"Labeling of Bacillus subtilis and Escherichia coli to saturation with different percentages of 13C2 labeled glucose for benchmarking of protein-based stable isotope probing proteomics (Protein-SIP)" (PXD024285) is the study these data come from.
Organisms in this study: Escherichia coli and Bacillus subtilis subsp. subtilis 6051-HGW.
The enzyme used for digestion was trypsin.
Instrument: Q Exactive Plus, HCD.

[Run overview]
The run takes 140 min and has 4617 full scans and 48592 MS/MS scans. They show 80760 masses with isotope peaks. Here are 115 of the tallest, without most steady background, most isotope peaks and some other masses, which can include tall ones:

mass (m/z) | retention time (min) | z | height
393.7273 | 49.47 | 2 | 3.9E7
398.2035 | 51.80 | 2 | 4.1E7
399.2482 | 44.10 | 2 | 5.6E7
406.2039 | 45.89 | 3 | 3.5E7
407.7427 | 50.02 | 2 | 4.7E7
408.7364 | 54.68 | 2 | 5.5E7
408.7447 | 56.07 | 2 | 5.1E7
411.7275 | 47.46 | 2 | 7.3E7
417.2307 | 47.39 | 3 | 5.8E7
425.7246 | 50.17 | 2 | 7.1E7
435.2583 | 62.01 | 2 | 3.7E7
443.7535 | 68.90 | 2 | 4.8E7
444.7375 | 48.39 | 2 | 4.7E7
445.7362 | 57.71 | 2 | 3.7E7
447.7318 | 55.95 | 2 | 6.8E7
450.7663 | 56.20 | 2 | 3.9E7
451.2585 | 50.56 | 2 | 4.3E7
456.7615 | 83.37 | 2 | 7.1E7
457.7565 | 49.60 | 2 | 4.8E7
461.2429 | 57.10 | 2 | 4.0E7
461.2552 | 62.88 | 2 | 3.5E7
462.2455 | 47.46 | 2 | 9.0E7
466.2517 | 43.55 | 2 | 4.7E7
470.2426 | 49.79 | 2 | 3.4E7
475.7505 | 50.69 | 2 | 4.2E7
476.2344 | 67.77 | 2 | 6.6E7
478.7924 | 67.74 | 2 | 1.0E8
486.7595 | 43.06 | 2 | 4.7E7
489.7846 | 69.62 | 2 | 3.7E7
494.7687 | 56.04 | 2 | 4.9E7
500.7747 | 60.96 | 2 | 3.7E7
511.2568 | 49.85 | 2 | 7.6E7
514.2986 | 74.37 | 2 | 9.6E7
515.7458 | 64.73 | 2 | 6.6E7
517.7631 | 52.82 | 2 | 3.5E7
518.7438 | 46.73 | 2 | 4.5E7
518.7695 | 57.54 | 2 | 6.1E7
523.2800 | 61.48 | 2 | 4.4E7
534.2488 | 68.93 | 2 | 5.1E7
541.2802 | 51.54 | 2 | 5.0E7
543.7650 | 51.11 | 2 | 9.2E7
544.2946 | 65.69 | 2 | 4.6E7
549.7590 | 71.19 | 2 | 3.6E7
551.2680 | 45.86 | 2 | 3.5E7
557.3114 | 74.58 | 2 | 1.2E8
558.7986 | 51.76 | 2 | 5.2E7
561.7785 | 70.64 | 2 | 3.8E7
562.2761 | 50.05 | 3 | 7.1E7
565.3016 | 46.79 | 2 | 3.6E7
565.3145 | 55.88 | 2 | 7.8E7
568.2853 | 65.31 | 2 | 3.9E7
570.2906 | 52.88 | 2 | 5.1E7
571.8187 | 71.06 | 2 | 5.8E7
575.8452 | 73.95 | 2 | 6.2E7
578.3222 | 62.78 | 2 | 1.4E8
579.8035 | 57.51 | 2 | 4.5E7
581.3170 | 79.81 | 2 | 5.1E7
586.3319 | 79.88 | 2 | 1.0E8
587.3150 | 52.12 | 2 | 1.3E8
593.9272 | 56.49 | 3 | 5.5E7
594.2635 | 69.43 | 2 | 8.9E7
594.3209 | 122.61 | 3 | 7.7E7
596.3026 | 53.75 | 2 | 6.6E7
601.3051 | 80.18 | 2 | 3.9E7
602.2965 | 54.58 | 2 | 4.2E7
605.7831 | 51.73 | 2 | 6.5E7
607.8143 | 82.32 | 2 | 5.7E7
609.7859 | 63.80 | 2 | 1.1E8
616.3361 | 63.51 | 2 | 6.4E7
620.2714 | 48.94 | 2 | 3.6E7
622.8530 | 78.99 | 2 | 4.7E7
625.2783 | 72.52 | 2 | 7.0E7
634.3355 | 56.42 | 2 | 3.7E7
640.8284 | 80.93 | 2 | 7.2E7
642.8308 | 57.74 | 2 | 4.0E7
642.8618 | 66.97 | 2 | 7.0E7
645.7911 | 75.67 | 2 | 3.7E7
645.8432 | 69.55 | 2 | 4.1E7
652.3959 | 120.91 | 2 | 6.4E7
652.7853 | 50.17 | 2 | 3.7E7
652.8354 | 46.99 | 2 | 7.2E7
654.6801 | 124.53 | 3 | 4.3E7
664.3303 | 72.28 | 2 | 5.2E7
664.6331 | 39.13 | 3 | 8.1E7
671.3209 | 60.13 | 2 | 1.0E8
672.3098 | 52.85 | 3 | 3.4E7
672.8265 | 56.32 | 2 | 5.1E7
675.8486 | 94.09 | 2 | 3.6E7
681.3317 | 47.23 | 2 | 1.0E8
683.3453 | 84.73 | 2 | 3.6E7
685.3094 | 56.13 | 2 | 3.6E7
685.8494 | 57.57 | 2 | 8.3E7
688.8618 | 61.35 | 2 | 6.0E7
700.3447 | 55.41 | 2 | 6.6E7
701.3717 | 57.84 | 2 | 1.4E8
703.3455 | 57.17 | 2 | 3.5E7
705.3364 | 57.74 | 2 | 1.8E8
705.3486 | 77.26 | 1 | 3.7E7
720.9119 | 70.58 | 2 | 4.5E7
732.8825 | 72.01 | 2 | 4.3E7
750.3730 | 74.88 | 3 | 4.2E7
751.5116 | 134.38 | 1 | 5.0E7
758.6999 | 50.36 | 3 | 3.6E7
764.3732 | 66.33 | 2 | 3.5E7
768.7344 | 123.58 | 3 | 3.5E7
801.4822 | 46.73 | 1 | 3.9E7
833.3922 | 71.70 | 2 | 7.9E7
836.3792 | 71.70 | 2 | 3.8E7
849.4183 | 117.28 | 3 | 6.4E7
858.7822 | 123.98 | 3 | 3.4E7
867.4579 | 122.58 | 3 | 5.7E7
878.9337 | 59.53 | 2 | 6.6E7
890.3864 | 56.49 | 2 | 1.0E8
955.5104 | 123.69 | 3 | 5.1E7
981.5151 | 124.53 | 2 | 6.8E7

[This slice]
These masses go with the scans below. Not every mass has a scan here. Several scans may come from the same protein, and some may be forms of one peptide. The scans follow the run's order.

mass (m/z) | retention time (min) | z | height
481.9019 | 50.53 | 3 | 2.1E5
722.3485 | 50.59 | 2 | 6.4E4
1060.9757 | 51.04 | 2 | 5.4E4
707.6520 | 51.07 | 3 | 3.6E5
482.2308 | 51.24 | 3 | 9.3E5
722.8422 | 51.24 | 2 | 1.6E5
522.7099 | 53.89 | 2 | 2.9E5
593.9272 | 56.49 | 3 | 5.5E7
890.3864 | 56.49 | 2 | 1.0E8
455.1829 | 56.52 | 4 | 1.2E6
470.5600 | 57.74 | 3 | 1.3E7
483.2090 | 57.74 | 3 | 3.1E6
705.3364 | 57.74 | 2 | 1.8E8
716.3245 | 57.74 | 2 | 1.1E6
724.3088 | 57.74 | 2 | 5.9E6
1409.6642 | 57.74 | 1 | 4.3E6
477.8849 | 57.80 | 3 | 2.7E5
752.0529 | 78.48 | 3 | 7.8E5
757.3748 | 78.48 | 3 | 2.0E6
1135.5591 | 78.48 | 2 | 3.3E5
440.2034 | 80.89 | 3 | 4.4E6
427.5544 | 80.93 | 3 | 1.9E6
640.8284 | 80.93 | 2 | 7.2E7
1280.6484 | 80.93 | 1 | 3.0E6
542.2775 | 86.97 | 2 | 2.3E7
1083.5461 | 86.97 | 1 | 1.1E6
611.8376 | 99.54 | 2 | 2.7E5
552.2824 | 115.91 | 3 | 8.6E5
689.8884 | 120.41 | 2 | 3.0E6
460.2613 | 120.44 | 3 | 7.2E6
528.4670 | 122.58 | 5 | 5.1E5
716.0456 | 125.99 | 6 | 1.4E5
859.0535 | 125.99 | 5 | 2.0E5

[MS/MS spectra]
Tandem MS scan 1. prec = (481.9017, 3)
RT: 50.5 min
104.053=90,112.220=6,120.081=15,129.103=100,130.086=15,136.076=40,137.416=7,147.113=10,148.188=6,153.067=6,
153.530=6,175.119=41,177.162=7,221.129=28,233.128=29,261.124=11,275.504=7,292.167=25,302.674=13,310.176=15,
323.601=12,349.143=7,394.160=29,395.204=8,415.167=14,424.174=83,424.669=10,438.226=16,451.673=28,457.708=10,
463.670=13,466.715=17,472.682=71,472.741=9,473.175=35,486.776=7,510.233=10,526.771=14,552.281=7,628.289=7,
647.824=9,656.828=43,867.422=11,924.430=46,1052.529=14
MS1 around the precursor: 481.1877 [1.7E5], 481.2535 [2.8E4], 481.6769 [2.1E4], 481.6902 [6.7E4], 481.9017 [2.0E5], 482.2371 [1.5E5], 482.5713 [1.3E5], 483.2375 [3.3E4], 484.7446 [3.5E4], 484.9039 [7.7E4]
Suggested sequence: MPYKGSVENGAYK
ID confidence: very high
Source protein: Outer membrane protein A (ompA, P0A911)
Peak labels:
* 104.05 = imm M
* 129.10 = y1-18
* 130.09 = y1-17
* 136.08 = imm Y
* 147.11 = y1
* 292.17 = y2-18
* 310.18 = y2
* 526.77 = y10^2+
* 552.28 = y5
* 647.82 = y12-18^2+
* 656.83 = y12^2+
* 867.42 = y8
* 924.43 = y9
* 1052.53 = y10

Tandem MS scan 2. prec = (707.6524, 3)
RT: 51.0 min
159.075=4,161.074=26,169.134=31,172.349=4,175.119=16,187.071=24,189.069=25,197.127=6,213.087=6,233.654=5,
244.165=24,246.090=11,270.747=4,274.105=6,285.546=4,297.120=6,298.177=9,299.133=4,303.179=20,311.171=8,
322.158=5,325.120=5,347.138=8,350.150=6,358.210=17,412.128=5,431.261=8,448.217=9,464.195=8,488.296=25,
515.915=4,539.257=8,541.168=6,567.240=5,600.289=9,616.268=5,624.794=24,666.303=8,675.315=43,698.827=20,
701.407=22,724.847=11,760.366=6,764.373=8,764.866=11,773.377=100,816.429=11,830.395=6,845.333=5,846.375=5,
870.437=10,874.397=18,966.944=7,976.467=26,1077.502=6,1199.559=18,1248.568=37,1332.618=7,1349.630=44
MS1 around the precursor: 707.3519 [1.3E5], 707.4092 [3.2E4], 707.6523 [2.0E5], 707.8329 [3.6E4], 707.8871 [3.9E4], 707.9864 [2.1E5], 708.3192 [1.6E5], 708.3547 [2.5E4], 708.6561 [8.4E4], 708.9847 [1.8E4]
Suggested sequence: GMGESNPVTGNTC[+57.0215]DNVK[+57.0215]QR
ID confidence: high
Source protein: Outer membrane protein A (ompA, P0A911)
Peak labels:
* 159.08 = internal TG
* 161.07 = a2
* 169.13 = internal PV-28
* 175.12 = y1
* 187.07 = internal GE
* 189.07 = b2
* 197.13 = internal PV
* 246.09 = b3
* 274.11 = internal GES
* 298.18 = internal PVT
* 299.13 = internal SNP
* 303.18 = y2
* 311.17 = internal NPV
* 488.30 = y3
* 539.26 = y8^2+
* 616.27 = y10-17^2+
* 624.79 = y10^2+
* 666.30 = y11-18^2+
* 675.32 = y11^2+
* 701.41 = y5
* 724.85 = y12^2+
* 764.37 = y13-18^2+
* 764.87 = y13-17^2+
* 773.38 = y13^2+
* 816.43 = y6
* 830.40 = y14^2+
* 966.94 = y17^2+
* 976.47 = y7
* 1077.50 = y8
* 1248.57 = y10
* 1332.62 = y11-17
* 1349.63 = y11

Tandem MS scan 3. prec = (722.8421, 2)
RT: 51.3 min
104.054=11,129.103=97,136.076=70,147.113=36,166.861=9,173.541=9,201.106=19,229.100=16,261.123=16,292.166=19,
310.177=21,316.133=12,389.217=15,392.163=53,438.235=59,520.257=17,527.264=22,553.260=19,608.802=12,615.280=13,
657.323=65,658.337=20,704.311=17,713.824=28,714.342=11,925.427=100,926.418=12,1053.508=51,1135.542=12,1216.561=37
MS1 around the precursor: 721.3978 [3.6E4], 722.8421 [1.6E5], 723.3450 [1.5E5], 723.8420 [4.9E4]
Against scan 1, the neutral mass is about 0.99 Da heavier. Recurring here: scan 1's y1 and y2. Shifted by that mass, divided by the ion's charge: that scan's y5 to 553.26, y9 to 925.43, y10 to 1053.51, y10^2+ to 527.26, y12^2+ to 657.32.
Suggested sequence: MPYKGSVEN[+0.9840]GAYK
ID confidence: very high
Source protein: Outer membrane protein A (ompA, P0A911)
Peak labels:
* 104.05 = imm M
* 129.10 = y1-18
* 136.08 = imm Y
* 147.11 = y1
* 201.11 = a2
* 229.10 = b2
* 261.12 = internal PY
* 292.17 = y2-18
* 310.18 = y2
* 389.22 = internal PYK
* 392.16 = b3
* 438.24 = y4
* 520.26 = b4
* 527.26 = y10^2+
* 553.26 = y5
* 608.80 = y11^2+
* 657.32 = y12^2+
* 713.82 = precursor-18^2+
* 714.34 = precursor-17^2+
* 925.43 = y9
* 1053.51 = y10

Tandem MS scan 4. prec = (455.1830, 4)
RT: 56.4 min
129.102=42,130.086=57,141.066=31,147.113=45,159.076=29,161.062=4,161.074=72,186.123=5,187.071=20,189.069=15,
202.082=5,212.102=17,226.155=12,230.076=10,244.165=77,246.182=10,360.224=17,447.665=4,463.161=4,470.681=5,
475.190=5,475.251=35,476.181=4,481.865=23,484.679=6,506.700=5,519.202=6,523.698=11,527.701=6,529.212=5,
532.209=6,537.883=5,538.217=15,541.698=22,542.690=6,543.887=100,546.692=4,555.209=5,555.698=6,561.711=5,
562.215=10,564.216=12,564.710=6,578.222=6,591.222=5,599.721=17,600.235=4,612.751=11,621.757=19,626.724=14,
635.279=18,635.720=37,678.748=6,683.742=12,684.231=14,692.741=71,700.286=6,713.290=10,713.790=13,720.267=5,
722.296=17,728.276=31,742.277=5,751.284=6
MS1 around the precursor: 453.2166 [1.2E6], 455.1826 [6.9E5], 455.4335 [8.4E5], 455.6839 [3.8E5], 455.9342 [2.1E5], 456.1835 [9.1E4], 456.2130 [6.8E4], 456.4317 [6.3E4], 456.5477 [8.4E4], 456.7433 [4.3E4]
Suggested sequence: unidentified

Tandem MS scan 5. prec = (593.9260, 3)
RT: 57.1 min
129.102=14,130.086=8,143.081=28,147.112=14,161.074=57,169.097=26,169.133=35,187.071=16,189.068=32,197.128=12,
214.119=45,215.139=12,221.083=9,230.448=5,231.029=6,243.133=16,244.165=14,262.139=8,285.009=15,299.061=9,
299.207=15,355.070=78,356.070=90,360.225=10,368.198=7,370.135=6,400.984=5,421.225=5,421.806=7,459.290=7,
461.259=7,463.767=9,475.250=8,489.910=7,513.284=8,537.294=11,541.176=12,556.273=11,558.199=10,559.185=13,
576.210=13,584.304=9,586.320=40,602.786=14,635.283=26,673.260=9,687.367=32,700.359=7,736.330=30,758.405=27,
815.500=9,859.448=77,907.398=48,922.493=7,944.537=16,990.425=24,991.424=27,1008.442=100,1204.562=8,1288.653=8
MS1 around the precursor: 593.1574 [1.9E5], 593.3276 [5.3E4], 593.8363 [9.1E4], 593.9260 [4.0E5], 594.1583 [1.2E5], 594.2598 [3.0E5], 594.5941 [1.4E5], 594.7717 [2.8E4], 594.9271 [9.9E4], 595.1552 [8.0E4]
Compared with scan 2, this peptide measures about 341.18 Da lighter. Shared peaks include scan 2's b2. Shifted by that mass: scan 2's y3 to 147.11 (y1 here), y5 to 360.23 (y3 here), y6 to 475.25 (y4 here), y7 to 635.28 (y5 here), y8 to 736.33 (y6 here).
Suggested sequence: GMGESNPVTGNTC[+57.0215]DNVK
ID confidence: very high
Source protein: Outer membrane protein A (ompA, P0A911)
Peak labels:
* 129.10 = y1-18
* 130.09 = y1-17
* 147.11 = y1
* 161.07 = a2
* 189.07 = b2
* 360.23 = y3
* 475.25 = y4
* 558.20 = b6-18
* 559.19 = b6-17
* 576.21 = b6
* 602.79 = y11^2+
* 635.28 = y5
* 673.26 = b7
* 736.33 = y6
* 907.40 = y8
* 990.43 = y9-18
* 991.42 = y9-17
* 1008.44 = y9
* 1204.56 = y11
Probably co-isolated: AAALTATPQVDK/2 at m/z 593.33, with b2 143.08, b3 214.12, y2 262.14, y5 586.32, y6 687.37, y7 758.41, y8 859.45

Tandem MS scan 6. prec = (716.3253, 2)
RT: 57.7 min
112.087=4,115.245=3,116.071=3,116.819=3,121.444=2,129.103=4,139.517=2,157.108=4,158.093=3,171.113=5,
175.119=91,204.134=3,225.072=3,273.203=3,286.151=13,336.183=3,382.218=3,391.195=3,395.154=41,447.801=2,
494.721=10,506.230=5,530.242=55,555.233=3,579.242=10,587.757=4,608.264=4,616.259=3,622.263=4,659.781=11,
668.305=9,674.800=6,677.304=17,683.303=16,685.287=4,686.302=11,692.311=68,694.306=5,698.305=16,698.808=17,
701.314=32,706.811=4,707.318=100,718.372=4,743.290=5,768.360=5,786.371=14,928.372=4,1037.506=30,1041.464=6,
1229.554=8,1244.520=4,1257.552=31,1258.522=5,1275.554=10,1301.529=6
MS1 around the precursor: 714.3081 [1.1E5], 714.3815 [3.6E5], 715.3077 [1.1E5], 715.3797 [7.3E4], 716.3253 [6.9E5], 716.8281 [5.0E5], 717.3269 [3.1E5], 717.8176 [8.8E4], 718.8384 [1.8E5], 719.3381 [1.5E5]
Suggested sequence: IGSDAYNQGLSER with a sodium ion in place of a proton (+21.982 Da); the site is not settled
ID confidence: high
Source protein: Outer membrane protein A (ompA, P0A911)
Peak labels:
* 112.09 = imm R-17
* 157.11 = y1-18
* 158.09 = y1-17
* 171.11 = b2
* 175.12 = y1
* 286.15 = y2-18
* 336.18 = y6-18^2+
* 391.20 = y3
* 395.15 = b4
* 579.24 = y10-17^2+
* 587.76 = y10^2+
* 622.26 = y11-18^2+
* 659.78 = y12^2+
* 707.32 = precursor-18^2+
* 743.29 = b7
* 786.37 = y7-17
* 928.37 = b9
* 1037.51 = y9
* 1041.46 = b10
* 1244.52 = y11-17
* 1257.55 = b12
* 1301.53 = y12-17

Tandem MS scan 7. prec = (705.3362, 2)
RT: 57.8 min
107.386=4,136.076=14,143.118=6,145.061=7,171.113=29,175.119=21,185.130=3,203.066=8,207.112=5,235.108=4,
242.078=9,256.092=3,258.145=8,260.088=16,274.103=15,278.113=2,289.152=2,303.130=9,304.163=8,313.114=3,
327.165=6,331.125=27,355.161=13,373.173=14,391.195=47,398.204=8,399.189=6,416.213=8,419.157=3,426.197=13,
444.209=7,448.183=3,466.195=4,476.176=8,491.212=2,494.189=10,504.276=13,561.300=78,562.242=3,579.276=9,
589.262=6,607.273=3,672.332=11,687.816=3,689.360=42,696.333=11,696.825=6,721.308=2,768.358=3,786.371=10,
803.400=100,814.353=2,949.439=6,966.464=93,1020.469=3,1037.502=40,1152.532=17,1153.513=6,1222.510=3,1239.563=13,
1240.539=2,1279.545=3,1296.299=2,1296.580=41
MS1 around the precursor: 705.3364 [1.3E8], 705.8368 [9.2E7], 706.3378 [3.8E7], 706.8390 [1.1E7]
Against scan 6, the neutral mass is about 21.98 Da lighter. Shared peaks include that scan's b2, y1, y3 and y9. Shifted by that mass: scan 6's b4 to 373.17, b7 to 721.31.
Suggested sequence: IGSDAYNQGLSER
ID confidence: very high
Source protein: Outer membrane protein A (ompA, P0A911)
Peak labels:
* 136.08 = imm Y
* 143.12 = a2
* 145.06 = internal GS
* 171.11 = b2
* 175.12 = y1
* 203.07 = internal SD
* 207.11 = internal AY-28
* 235.11 = internal AY
* 242.08 = internal GSD-18
* 256.09 = internal SDA-18
* 258.15 = b3
* 260.09 = internal GSD
* 274.10 = internal SDA
* 278.11 = internal YN
* 304.16 = y2
* 331.13 = internal GSDA
* 355.16 = b4-18
* 373.17 = b4
* 391.20 = y3
* 416.21 = a5
* 426.20 = b5-18
* 444.21 = b5
* 504.28 = y4
* 561.30 = y5
* 579.28 = a6
* 589.26 = b6-18
* 607.27 = b6
* 672.33 = y6-17
* 689.36 = y6
* 696.33 = precursor-18^2+
* 696.83 = precursor-17^2+
* 721.31 = b7
* 786.37 = y7-17
* 803.40 = y7
* 949.44 = y8-17
* 966.46 = y8
* 1020.47 = y9-17
* 1037.50 = y9
* 1152.53 = y10
* 1239.56 = y11
* 1279.55 = y12-17
* 1296.58 = y12

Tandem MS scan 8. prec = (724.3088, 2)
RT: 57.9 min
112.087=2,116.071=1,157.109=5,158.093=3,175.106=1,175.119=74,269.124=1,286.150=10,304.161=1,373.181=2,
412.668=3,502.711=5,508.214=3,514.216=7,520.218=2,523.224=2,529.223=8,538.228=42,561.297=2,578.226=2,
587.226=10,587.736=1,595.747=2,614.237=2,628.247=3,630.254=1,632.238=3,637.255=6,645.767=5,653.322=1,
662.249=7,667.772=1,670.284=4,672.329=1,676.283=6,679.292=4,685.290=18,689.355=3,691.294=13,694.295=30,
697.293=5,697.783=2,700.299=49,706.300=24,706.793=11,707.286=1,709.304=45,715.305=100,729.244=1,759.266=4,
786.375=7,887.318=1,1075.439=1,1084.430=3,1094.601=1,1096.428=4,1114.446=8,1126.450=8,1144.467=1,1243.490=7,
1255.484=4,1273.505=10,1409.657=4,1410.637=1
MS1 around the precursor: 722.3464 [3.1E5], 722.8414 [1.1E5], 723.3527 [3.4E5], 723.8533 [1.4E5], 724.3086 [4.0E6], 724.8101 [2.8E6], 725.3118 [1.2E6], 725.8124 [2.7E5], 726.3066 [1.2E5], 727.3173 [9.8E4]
Suggested sequence: none found

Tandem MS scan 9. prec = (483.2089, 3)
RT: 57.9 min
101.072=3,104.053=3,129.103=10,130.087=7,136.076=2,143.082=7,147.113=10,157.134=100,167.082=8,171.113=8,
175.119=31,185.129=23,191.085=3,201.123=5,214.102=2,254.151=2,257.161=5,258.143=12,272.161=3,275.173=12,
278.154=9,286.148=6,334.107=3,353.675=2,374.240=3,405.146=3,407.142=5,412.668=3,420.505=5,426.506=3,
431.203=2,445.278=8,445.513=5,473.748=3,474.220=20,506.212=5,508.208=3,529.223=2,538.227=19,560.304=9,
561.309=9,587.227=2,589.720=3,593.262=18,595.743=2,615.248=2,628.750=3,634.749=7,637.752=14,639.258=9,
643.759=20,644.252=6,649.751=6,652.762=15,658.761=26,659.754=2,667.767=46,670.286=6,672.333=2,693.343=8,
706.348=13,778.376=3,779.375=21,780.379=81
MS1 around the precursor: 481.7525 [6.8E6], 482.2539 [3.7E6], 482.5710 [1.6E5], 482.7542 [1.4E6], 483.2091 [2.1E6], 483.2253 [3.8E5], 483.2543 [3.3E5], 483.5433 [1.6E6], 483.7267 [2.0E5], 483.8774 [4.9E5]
Suggested sequence: IGSDAYNQGLSER, carrying a calcium ion in place of two protons (+37.947 Da) at an undetermined site
ID confidence: very low
Source protein: Outer membrane protein A (ompA, P0A911), if the peptide is right
Peak labels:
* 101.07 = imm Q
* 136.08 = imm Y
* 171.11 = b2
* 175.12 = y1
* 258.14 = b3
* 286.15 = y2-18
* 426.51 = y11^3+
* 445.51 = y12^3+
* 587.23 = y10-17^2+
* 595.74 = y10^2+
* 639.26 = y11^2+
* 658.76 = y12-18^2+
* 667.77 = y12^2+
* 672.33 = y6-17

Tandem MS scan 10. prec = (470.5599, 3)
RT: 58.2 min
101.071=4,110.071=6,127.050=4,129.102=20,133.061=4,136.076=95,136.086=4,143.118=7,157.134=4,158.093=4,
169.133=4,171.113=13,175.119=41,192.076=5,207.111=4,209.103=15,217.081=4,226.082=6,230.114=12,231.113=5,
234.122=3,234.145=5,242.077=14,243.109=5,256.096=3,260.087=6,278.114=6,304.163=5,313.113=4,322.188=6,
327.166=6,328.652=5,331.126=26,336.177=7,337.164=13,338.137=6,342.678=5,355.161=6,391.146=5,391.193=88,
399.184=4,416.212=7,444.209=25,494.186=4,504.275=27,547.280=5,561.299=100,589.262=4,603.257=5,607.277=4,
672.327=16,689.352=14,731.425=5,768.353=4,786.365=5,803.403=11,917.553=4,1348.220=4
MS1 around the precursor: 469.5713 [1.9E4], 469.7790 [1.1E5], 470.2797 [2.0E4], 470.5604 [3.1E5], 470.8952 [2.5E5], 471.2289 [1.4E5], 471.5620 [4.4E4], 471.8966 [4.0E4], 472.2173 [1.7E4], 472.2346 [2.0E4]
Same neutral mass as scan 7, at another charge and at about the same time. Shared peaks include scan 7's b6, y1, y2, y3, y4, y5, y6 and y7.
Suggested sequence: IGSDAYNQGLSER
ID confidence: very high
Source protein: Outer membrane protein A (ompA, P0A911)
Peak labels:
* 101.07 = imm Q
* 136.08 = imm Y
* 143.12 = a2
* 158.09 = y1-17
* 171.11 = b2
* 175.12 = y1
* 217.08 = internal SE
* 242.08 = internal GSD-18
* 243.11 = internal NQ
* 260.09 = internal GSD
* 278.11 = internal YN
* 304.16 = y2
* 331.13 = internal GSDA
* 336.18 = y6-18^2+
* 355.16 = b4-18
* 391.19 = y3
* 416.21 = a5
* 444.21 = b5
* 504.28 = y4
* 561.30 = y5
* 589.26 = b6-18
* 607.28 = b6
* 672.33 = y6-17
* 689.35 = y6
* 786.37 = y7-17
* 803.40 = y7

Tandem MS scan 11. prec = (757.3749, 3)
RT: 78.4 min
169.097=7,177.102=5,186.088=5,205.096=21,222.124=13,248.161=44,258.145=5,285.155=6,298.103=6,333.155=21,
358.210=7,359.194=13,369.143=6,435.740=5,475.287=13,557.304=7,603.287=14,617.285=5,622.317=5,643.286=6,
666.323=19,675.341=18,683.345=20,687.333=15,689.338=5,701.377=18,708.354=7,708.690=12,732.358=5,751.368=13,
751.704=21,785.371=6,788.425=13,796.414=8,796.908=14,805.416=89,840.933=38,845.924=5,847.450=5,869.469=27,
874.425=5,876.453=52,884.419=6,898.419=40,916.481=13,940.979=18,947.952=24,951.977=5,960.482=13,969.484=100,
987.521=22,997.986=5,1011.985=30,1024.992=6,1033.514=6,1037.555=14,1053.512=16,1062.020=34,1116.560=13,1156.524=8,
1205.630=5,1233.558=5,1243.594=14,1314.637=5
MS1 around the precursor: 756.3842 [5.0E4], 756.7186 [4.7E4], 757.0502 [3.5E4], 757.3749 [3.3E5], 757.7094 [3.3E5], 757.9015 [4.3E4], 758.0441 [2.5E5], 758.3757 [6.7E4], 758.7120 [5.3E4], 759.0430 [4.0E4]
Suggested sequence: none found

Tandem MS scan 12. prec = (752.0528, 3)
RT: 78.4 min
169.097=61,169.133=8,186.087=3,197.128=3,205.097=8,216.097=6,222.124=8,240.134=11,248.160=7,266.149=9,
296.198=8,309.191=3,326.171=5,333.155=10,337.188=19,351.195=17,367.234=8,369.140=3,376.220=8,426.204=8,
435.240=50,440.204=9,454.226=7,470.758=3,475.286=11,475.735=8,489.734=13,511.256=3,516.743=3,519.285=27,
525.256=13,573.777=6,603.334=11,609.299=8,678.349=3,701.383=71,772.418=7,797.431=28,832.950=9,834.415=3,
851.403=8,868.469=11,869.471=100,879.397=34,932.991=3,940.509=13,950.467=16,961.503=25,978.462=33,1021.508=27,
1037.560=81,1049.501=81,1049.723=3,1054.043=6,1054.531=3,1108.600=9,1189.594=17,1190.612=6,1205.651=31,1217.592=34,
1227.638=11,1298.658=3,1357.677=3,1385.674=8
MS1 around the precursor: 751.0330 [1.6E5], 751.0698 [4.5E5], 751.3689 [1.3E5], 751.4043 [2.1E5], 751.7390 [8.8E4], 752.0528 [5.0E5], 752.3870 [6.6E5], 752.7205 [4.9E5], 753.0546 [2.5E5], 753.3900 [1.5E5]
Suggested sequence: no confident match

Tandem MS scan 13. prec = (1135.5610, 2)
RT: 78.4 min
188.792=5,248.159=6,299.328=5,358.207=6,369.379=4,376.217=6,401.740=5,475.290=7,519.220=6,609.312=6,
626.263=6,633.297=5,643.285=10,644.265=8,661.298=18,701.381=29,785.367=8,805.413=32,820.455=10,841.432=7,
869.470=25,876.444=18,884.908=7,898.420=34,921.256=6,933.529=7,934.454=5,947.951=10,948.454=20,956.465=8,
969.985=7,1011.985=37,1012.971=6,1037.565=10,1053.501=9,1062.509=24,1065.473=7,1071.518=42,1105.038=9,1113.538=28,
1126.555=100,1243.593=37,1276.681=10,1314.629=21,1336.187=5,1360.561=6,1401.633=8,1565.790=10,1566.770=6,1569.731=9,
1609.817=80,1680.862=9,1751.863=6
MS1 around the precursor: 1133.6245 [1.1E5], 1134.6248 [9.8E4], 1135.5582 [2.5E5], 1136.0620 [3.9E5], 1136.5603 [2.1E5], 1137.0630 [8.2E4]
Suggested sequence: unidentified

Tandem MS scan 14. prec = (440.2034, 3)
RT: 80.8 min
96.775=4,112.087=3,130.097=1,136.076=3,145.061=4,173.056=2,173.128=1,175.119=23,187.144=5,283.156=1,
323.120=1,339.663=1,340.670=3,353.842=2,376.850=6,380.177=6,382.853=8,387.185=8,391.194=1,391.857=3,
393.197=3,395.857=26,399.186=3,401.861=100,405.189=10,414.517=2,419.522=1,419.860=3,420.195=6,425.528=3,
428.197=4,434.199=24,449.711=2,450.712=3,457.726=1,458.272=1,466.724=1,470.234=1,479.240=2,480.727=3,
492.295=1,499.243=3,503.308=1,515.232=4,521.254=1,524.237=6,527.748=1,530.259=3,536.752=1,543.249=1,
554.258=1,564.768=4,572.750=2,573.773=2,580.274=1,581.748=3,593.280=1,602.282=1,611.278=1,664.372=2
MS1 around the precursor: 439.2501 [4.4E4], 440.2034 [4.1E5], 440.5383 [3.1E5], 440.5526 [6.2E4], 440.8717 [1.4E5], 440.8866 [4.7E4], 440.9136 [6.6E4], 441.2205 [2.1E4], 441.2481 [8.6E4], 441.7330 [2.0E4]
Suggested sequence: no peptide assigned

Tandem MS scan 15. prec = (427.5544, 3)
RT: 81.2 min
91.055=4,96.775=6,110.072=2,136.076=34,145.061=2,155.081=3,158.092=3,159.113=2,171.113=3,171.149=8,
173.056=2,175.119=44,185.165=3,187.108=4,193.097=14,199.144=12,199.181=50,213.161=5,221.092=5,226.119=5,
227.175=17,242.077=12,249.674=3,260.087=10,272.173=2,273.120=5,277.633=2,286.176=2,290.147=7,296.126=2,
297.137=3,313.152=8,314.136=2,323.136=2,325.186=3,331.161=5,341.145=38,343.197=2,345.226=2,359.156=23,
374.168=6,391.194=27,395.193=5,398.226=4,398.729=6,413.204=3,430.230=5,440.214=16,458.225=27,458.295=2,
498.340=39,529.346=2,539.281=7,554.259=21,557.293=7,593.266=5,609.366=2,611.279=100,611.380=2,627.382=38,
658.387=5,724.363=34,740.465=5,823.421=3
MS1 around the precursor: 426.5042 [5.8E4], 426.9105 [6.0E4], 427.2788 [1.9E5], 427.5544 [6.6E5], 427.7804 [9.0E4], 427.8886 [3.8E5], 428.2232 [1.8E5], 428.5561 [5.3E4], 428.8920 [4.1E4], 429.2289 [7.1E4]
Suggested sequence: DGSVVVLGYTDR
ID confidence: very high
Source protein: Outer membrane protein A (ompA, P0A911)
Peak labels:
* 136.08 = imm Y
* 145.06 = a2
* 158.09 = y1-17
* 159.11 = internal SV-28
* 171.11 = internal LG
* 171.15 = internal VV-28
* 173.06 = b2
* 175.12 = y1
* 185.17 = internal VL-28
* 187.11 = internal SV
* 193.10 = internal GY-28
* 199.14 = internal VV
* 213.16 = internal VL
* 221.09 = internal GY
* 242.08 = b3-18
* 260.09 = b3
* 273.12 = y2-17
* 277.63 = y4^2+
* 286.18 = internal SVV
* 290.15 = y2
* 297.14 = y5-18^2+
* 331.16 = a4
* 341.15 = b4-18
* 343.20 = internal GSVV
* 359.16 = b4
* 374.17 = y3-17
* 391.19 = y3
* 430.23 = a5
* 440.21 = b5-18
* 458.23 = b5
* 539.28 = b6-18
* 554.26 = y4
* 557.29 = b6
* 593.27 = y5-18
* 611.28 = y5
* 724.36 = y6

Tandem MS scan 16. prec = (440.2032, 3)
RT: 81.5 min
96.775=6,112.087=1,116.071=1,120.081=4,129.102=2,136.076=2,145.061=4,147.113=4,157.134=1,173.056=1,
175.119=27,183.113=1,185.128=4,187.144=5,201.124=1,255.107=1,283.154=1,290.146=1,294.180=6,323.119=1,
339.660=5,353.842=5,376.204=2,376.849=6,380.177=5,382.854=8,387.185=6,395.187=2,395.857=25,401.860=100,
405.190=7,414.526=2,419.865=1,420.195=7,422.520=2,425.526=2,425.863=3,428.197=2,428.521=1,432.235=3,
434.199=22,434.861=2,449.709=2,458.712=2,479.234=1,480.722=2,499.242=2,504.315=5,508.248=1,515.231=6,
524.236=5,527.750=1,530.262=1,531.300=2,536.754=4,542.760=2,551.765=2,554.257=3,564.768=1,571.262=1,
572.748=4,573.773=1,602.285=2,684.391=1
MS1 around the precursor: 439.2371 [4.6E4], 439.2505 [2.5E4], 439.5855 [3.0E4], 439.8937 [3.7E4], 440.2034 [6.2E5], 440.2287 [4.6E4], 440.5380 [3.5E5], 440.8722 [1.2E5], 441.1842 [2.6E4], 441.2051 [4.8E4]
Suggested sequence: unassigned

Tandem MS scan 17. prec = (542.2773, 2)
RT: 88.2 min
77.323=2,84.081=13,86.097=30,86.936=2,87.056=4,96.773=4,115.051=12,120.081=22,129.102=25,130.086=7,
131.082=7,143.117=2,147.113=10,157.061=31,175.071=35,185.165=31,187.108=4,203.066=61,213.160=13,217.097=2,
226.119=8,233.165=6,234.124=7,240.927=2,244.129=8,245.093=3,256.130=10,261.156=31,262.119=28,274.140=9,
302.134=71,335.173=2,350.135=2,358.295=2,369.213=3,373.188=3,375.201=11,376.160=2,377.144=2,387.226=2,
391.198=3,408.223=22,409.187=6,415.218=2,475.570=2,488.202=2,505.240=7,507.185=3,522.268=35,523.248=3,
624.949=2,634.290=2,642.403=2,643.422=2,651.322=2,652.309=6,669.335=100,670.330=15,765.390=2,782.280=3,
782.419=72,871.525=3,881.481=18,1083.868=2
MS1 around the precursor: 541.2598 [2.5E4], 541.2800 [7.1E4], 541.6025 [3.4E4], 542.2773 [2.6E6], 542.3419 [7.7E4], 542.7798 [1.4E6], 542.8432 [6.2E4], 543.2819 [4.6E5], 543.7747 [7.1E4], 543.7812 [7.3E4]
Suggested sequence: SDVLFNFNK
ID confidence: very high
Source protein: Outer membrane protein A (ompA, P0A911)
Peak labels:
* 84.08 = imm K-17
* 86.10 = imm L/I
* 87.06 = imm N
* 120.08 = imm F
* 129.10 = y1-18
* 130.09 = y1-17
* 147.11 = y1
* 175.07 = a2
* 185.17 = internal VL-28
* 203.07 = b2
* 213.16 = internal VL
* 234.12 = internal FN-28
* 244.13 = y2-17
* 261.16 = y2
* 262.12 = internal FN
* 274.14 = a3
* 302.13 = b3
* 335.17 = y5^2+
* 375.20 = internal LFN
* 376.16 = internal NFN
* 387.23 = a4
* 391.20 = y3-17
* 408.22 = y3
* 409.19 = internal FNF
* 415.22 = b4
* 505.24 = y4-17
* 522.27 = y4
* 652.31 = y5-17
* 669.34 = y5
* 765.39 = y6-17
* 782.42 = y6
* 881.48 = y7

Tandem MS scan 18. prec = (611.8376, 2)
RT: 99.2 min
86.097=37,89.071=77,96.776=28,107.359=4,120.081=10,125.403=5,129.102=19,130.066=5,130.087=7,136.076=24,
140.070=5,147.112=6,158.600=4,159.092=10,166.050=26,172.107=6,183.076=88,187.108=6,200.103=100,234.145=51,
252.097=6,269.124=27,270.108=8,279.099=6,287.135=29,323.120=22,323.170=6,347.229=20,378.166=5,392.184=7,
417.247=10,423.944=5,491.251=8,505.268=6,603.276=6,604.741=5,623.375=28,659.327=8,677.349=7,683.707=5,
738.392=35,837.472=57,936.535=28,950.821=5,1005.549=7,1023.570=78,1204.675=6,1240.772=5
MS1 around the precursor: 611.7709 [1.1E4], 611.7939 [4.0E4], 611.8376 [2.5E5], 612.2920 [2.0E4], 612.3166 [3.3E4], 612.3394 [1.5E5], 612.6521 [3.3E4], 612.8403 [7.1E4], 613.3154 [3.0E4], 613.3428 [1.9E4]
Suggested sequence: AQSVVDYLISK
ID confidence: very high
Source protein: Outer membrane protein A (ompA, P0A911)
Peak labels:
* 86.10 = imm L/I
* 129.10 = y1-18
* 130.09 = y1-17
* 136.08 = imm Y
* 147.11 = y1
* 172.11 = a2
* 183.08 = b2-17
* 187.11 = internal SV
* 200.10 = b2
* 234.15 = y2
* 269.12 = b3-18
* 270.11 = b3-17
* 279.10 = internal DY
* 287.14 = b3
* 347.23 = y3
* 378.17 = internal VDY
* 392.18 = internal DYL
* 491.25 = internal VDYL
* 505.27 = internal DYLI
* 623.38 = y5
* 837.47 = y7
* 936.54 = y8
* 1023.57 = y9

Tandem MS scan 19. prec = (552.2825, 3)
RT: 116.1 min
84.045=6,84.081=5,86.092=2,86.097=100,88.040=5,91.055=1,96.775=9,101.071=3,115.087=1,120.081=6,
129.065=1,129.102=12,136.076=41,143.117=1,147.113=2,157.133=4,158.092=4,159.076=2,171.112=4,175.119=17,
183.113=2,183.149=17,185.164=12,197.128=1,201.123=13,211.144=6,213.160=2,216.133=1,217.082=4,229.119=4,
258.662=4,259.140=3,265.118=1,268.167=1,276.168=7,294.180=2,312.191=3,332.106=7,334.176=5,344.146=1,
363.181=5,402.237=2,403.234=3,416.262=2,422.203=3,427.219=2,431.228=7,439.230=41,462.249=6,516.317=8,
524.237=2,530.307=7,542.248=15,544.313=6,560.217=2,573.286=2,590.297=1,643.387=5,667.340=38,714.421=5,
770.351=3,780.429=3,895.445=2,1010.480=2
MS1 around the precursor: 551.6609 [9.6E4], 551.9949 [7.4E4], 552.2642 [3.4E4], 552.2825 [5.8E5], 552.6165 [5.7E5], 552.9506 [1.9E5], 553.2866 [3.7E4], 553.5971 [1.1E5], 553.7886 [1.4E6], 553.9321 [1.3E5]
Suggested sequence: LGYPITDDLDIYTR
ID confidence: very high
Source protein: Outer membrane protein A (ompA, P0A911)
Peak labels:
* 86.10 = imm L/I
* 88.04 = imm D
* 136.08 = imm Y
* 143.12 = a2
* 158.09 = y1-17
* 171.11 = b2
* 175.12 = y1
* 183.15 = internal PI-28
* 201.12 = internal DL-28
* 211.14 = internal PI
* 217.08 = internal TD
* 229.12 = internal DL
* 259.14 = y2-17
* 265.12 = internal YT
* 276.17 = y2
* 294.18 = internal PIT-18
* 312.19 = internal PIT
* 332.11 = internal TDD
* 334.18 = b3
* 344.15 = internal DDL
* 403.23 = a4
* 422.20 = y3-17
* 427.22 = internal PITD
* 431.23 = b4
* 439.23 = y3
* 516.32 = a5
* 542.25 = internal PITDD
* 544.31 = b5
* 667.34 = y5
* 780.43 = y6
* 895.45 = y7
* 1010.48 = y8

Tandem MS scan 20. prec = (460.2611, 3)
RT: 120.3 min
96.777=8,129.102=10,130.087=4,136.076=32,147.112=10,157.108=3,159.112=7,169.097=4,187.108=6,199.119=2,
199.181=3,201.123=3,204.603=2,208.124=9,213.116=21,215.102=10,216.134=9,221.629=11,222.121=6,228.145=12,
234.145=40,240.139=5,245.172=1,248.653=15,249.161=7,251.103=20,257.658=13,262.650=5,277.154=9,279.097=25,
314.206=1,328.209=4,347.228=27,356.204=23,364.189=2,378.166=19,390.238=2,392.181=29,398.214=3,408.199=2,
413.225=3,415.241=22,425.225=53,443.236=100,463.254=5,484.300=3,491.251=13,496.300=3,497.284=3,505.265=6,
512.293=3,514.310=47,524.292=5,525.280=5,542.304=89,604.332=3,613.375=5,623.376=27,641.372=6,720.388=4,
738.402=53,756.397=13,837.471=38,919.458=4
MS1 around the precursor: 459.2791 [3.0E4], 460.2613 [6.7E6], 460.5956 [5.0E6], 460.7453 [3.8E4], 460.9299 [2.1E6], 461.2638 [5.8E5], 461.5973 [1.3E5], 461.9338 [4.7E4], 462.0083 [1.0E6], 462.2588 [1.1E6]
Against scan 18, the neutral mass is about 156.10 Da heavier. Recurring here: scan 18's y1, y2, y3, y5 and y7. Moved by the same mass: that scan's b2 to 356.20 (b3 here), b3 to 443.24 (b4 here).
Suggested sequence: RAQSVVDYLISK
ID confidence: very high
Source protein: Outer membrane protein A (ompA, P0A911)
Peak labels:
* 129.10 = y1-18
* 130.09 = y1-17
* 136.08 = imm Y
* 147.11 = y1
* 159.11 = internal SV-28
* 169.10 = internal SV-18
* 187.11 = internal SV
* 201.12 = internal IS
* 213.12 = b4-18^2+
* 215.10 = internal VD
* 216.13 = y2-18
* 222.12 = b4^2+
* 228.15 = b2
* 234.15 = y2
* 249.16 = internal YL-28
* 251.10 = internal DY-28
* 262.65 = b5-18^2+
* 277.15 = internal YL
* 279.10 = internal DY
* 314.21 = internal LIS
* 328.21 = a3
* 347.23 = y3
* 356.20 = b3
* 378.17 = internal VDY
* 390.24 = internal YLI
* 392.18 = internal DYL
* 415.24 = a4
* 425.23 = b4-18
* 443.24 = b4
* 491.25 = internal VDYL
* 505.27 = internal DYLI
* 512.29 = y9^2+
* 514.31 = a5
* 524.29 = b5-18
* 525.28 = b5-17
* 542.30 = b5
* 613.38 = a6
* 623.38 = y5
* 641.37 = b6
* 720.39 = y6-18
* 738.40 = y6
* 756.40 = b7
* 837.47 = y7
* 919.46 = b8

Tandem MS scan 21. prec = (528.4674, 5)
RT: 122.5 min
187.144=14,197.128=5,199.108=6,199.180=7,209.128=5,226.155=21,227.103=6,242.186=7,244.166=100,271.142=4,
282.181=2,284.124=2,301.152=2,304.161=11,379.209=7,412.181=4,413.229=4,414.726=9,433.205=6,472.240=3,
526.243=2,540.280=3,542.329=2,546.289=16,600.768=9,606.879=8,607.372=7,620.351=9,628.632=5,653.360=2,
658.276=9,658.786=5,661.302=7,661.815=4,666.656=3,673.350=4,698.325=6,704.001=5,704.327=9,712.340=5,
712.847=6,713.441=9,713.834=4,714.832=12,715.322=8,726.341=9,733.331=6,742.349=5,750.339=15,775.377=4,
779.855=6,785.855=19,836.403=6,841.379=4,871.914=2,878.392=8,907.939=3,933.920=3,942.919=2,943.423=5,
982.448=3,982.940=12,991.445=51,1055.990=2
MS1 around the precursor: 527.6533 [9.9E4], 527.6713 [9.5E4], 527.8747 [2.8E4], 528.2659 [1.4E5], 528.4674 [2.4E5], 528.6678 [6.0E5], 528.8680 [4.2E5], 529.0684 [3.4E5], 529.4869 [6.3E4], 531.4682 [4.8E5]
Suggested sequence: ATLKPEGQAALDQLYSQLSNLDPK with a calcium ion in place of two protons (+37.947 Da); the site is not settled
ID confidence: low
Source protein: Outer membrane protein A (ompA, P0A911), if the peptide is right
Peak labels:
* 226.16 = y2-18
* 244.17 = y2
* 271.14 = internal QAA
* 284.12 = internal PEG
* 412.18 = internal PEGQ
* 413.23 = b8^2+
* 673.35 = y6
* 779.86 = y13^2+
* 836.40 = y14^2+
* 871.91 = y15^2+
* 1055.99 = y19-17^2+

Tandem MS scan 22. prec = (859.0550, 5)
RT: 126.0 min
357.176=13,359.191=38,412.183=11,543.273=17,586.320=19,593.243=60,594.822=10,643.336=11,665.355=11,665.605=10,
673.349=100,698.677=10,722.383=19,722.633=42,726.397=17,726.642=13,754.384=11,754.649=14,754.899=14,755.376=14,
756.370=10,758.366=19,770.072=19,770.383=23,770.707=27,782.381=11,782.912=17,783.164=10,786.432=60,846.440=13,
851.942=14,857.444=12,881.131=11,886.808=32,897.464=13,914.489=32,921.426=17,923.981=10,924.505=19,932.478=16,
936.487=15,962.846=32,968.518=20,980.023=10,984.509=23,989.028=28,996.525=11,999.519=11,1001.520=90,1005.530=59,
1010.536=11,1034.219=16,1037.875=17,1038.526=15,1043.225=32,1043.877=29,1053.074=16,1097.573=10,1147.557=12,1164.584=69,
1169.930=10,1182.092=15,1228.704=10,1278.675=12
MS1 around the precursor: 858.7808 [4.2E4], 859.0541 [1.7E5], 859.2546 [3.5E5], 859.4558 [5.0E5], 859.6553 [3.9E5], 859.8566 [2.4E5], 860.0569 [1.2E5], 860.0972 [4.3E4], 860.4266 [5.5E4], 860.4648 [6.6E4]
Suggested sequence: HFTLKSDVLFNFNKATLKPEGQAALDQLYSQLSNLDPK
ID confidence: high
Source protein: Outer membrane protein A (ompA, P0A911)
Peak labels:
* 357.18 = internal LDQ
* 359.19 = y3
* 412.18 = internal PEGQ
* 586.32 = y5
* 594.82 = b10^2+
* 643.34 = b11-17^2+
* 673.35 = y6
* 786.43 = y7
* 846.44 = b14^2+
* 886.81 = b24^3+
* 897.46 = y8-17
* 914.49 = y8
* 923.98 = b16-17^2+
* 924.51 = b25^3+
* 932.48 = b16^2+
* 962.85 = b26^3+
* 980.02 = b17-18^2+
* 984.51 = y9-17
* 989.03 = b17^2+
* 1001.52 = y9
* 1005.53 = b27^3+
* 1043.23 = b28^3+
* 1053.07 = b18^2+
* 1097.57 = b29^3+
* 1147.56 = y10-17
* 1164.58 = y10

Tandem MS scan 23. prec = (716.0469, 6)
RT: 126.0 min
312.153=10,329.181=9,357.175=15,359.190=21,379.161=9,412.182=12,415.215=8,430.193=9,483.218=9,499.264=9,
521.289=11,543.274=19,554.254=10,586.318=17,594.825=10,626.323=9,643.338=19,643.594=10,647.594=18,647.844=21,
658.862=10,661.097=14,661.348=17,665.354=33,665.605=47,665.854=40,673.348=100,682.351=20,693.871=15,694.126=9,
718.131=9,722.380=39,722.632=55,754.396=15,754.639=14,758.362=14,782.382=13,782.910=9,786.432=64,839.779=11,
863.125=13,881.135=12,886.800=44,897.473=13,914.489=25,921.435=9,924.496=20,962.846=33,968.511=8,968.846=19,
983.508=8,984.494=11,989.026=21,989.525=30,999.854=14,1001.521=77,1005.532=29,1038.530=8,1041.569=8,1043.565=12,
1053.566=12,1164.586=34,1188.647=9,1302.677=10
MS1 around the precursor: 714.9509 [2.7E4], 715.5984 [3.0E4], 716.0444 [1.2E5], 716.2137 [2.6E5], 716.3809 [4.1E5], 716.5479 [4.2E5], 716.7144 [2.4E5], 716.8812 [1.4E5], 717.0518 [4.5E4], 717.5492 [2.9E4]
The same neutral mass as scan 22, at another charge and at about the same time. Recurring here: scan 22's b27^3+, y3, y5, y6, y7, y8, y9 and y10.
Suggested sequence: HFTLKSDVLFNFNKATLKPEGQAALDQLYSQLSNLDPK
ID confidence: high
Source protein: Outer membrane protein A (ompA, P0A911)
Peak labels:
* 329.18 = internal SQL
* 357.18 = internal LDQ
* 359.19 = y3
* 379.16 = internal YSQ
* 412.18 = internal PEGQ
* 415.22 = b7^2+
* 430.19 = internal SNLD
* 483.22 = internal PEGQA
* 499.26 = b4
* 521.29 = b9^2+
* 554.25 = internal PEGQAA
* 586.32 = y5
* 594.83 = b10^2+
* 643.34 = b11-17^2+
* 673.35 = y6
* 786.43 = y7
* 863.13 = b23^3+
* 886.80 = b24^3+
* 897.47 = y8-17
* 914.49 = y8
* 924.50 = b25^3+
* 962.85 = b26^3+
* 983.51 = y9-18
* 984.49 = y9-17
* 989.03 = b17^2+
* 989.53 = b17^2+ iso1
* 1001.52 = y9
* 1005.53 = b27^3+
* 1041.57 = b9
* 1164.59 = y10
* 1188.65 = b10
* 1302.68 = b11

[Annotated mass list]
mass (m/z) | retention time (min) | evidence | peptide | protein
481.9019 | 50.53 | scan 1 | MPYKGSVENGAYK | ompA
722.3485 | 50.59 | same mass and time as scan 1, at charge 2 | MPYKGSVENGAYK | ompA
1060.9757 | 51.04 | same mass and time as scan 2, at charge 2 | GMGESNPVTGNTC[+57.0215]DNVK[+57.0215]QR | ompA
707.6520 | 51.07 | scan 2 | GMGESNPVTGNTC[+57.0215]DNVK[+57.0215]QR | ompA
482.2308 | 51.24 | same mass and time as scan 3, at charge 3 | MPYKGSVEN[+0.9840]GAYK | ompA
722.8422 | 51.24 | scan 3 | MPYKGSVEN[+0.9840]GAYK | ompA
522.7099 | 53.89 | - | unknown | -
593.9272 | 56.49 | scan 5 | GMGESNPVTGNTC[+57.0215]DNVK | ompA
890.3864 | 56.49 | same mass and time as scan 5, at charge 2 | GMGESNPVTGNTC[+57.0215]DNVK | ompA
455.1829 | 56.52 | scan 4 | unknown | -
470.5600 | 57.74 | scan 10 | IGSDAYNQGLSER | ompA
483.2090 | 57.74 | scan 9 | IGSDAYNQGLSER with a calcium ion in place of two protons (+37.947 Da); the site is not settled (only a guess) | ompA, if the peptide is right
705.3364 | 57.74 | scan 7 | IGSDAYNQGLSER | ompA
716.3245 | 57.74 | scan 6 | IGSDAYNQGLSER, carrying a sodium ion in place of a proton (+21.982 Da) at an undetermined site | ompA
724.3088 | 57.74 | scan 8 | unknown | -
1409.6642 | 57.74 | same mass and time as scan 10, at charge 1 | IGSDAYNQGLSER | ompA
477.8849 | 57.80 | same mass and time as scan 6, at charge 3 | IGSDAYNQGLSER and a sodium ion in place of a proton (+21.982 Da), position not fixed by the fragments | ompA
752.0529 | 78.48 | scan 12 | unknown | -
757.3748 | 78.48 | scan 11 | unknown | -
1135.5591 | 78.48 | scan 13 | unknown | -
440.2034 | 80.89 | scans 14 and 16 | unknown | -
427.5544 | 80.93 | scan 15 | DGSVVVLGYTDR | ompA
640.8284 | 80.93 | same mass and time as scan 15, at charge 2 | DGSVVVLGYTDR | ompA
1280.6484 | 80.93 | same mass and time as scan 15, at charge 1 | DGSVVVLGYTDR | ompA
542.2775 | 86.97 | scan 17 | SDVLFNFNK | ompA
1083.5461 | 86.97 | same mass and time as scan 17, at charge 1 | SDVLFNFNK | ompA
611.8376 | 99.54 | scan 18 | AQSVVDYLISK | ompA
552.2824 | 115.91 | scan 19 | LGYPITDDLDIYTR | ompA
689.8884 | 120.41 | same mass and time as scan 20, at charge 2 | RAQSVVDYLISK | ompA
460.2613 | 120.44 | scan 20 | RAQSVVDYLISK | ompA
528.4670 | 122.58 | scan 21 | ATLKPEGQAALDQLYSQLSNLDPK plus a calcium ion in place of two protons (+37.947 Da), site not determined (only a guess) | ompA, if the peptide is right
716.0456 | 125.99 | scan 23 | HFTLKSDVLFNFNKATLKPEGQAALDQLYSQLSNLDPK | ompA
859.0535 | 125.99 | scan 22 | HFTLKSDVLFNFNKATLKPEGQAALDQLYSQLSNLDPK | ompA

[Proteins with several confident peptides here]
- Scans 1, 2, 3, 5, 6, 7, 10, 15, 17, 18, 19, 20, 22 and 23: 10 peptides of Outer membrane protein A (ompA, P0A911). These scans cover residues 82-94, 104-117, 214-288 and 299-317 of its 346 residues. Scans 9 and 21 may belong here too.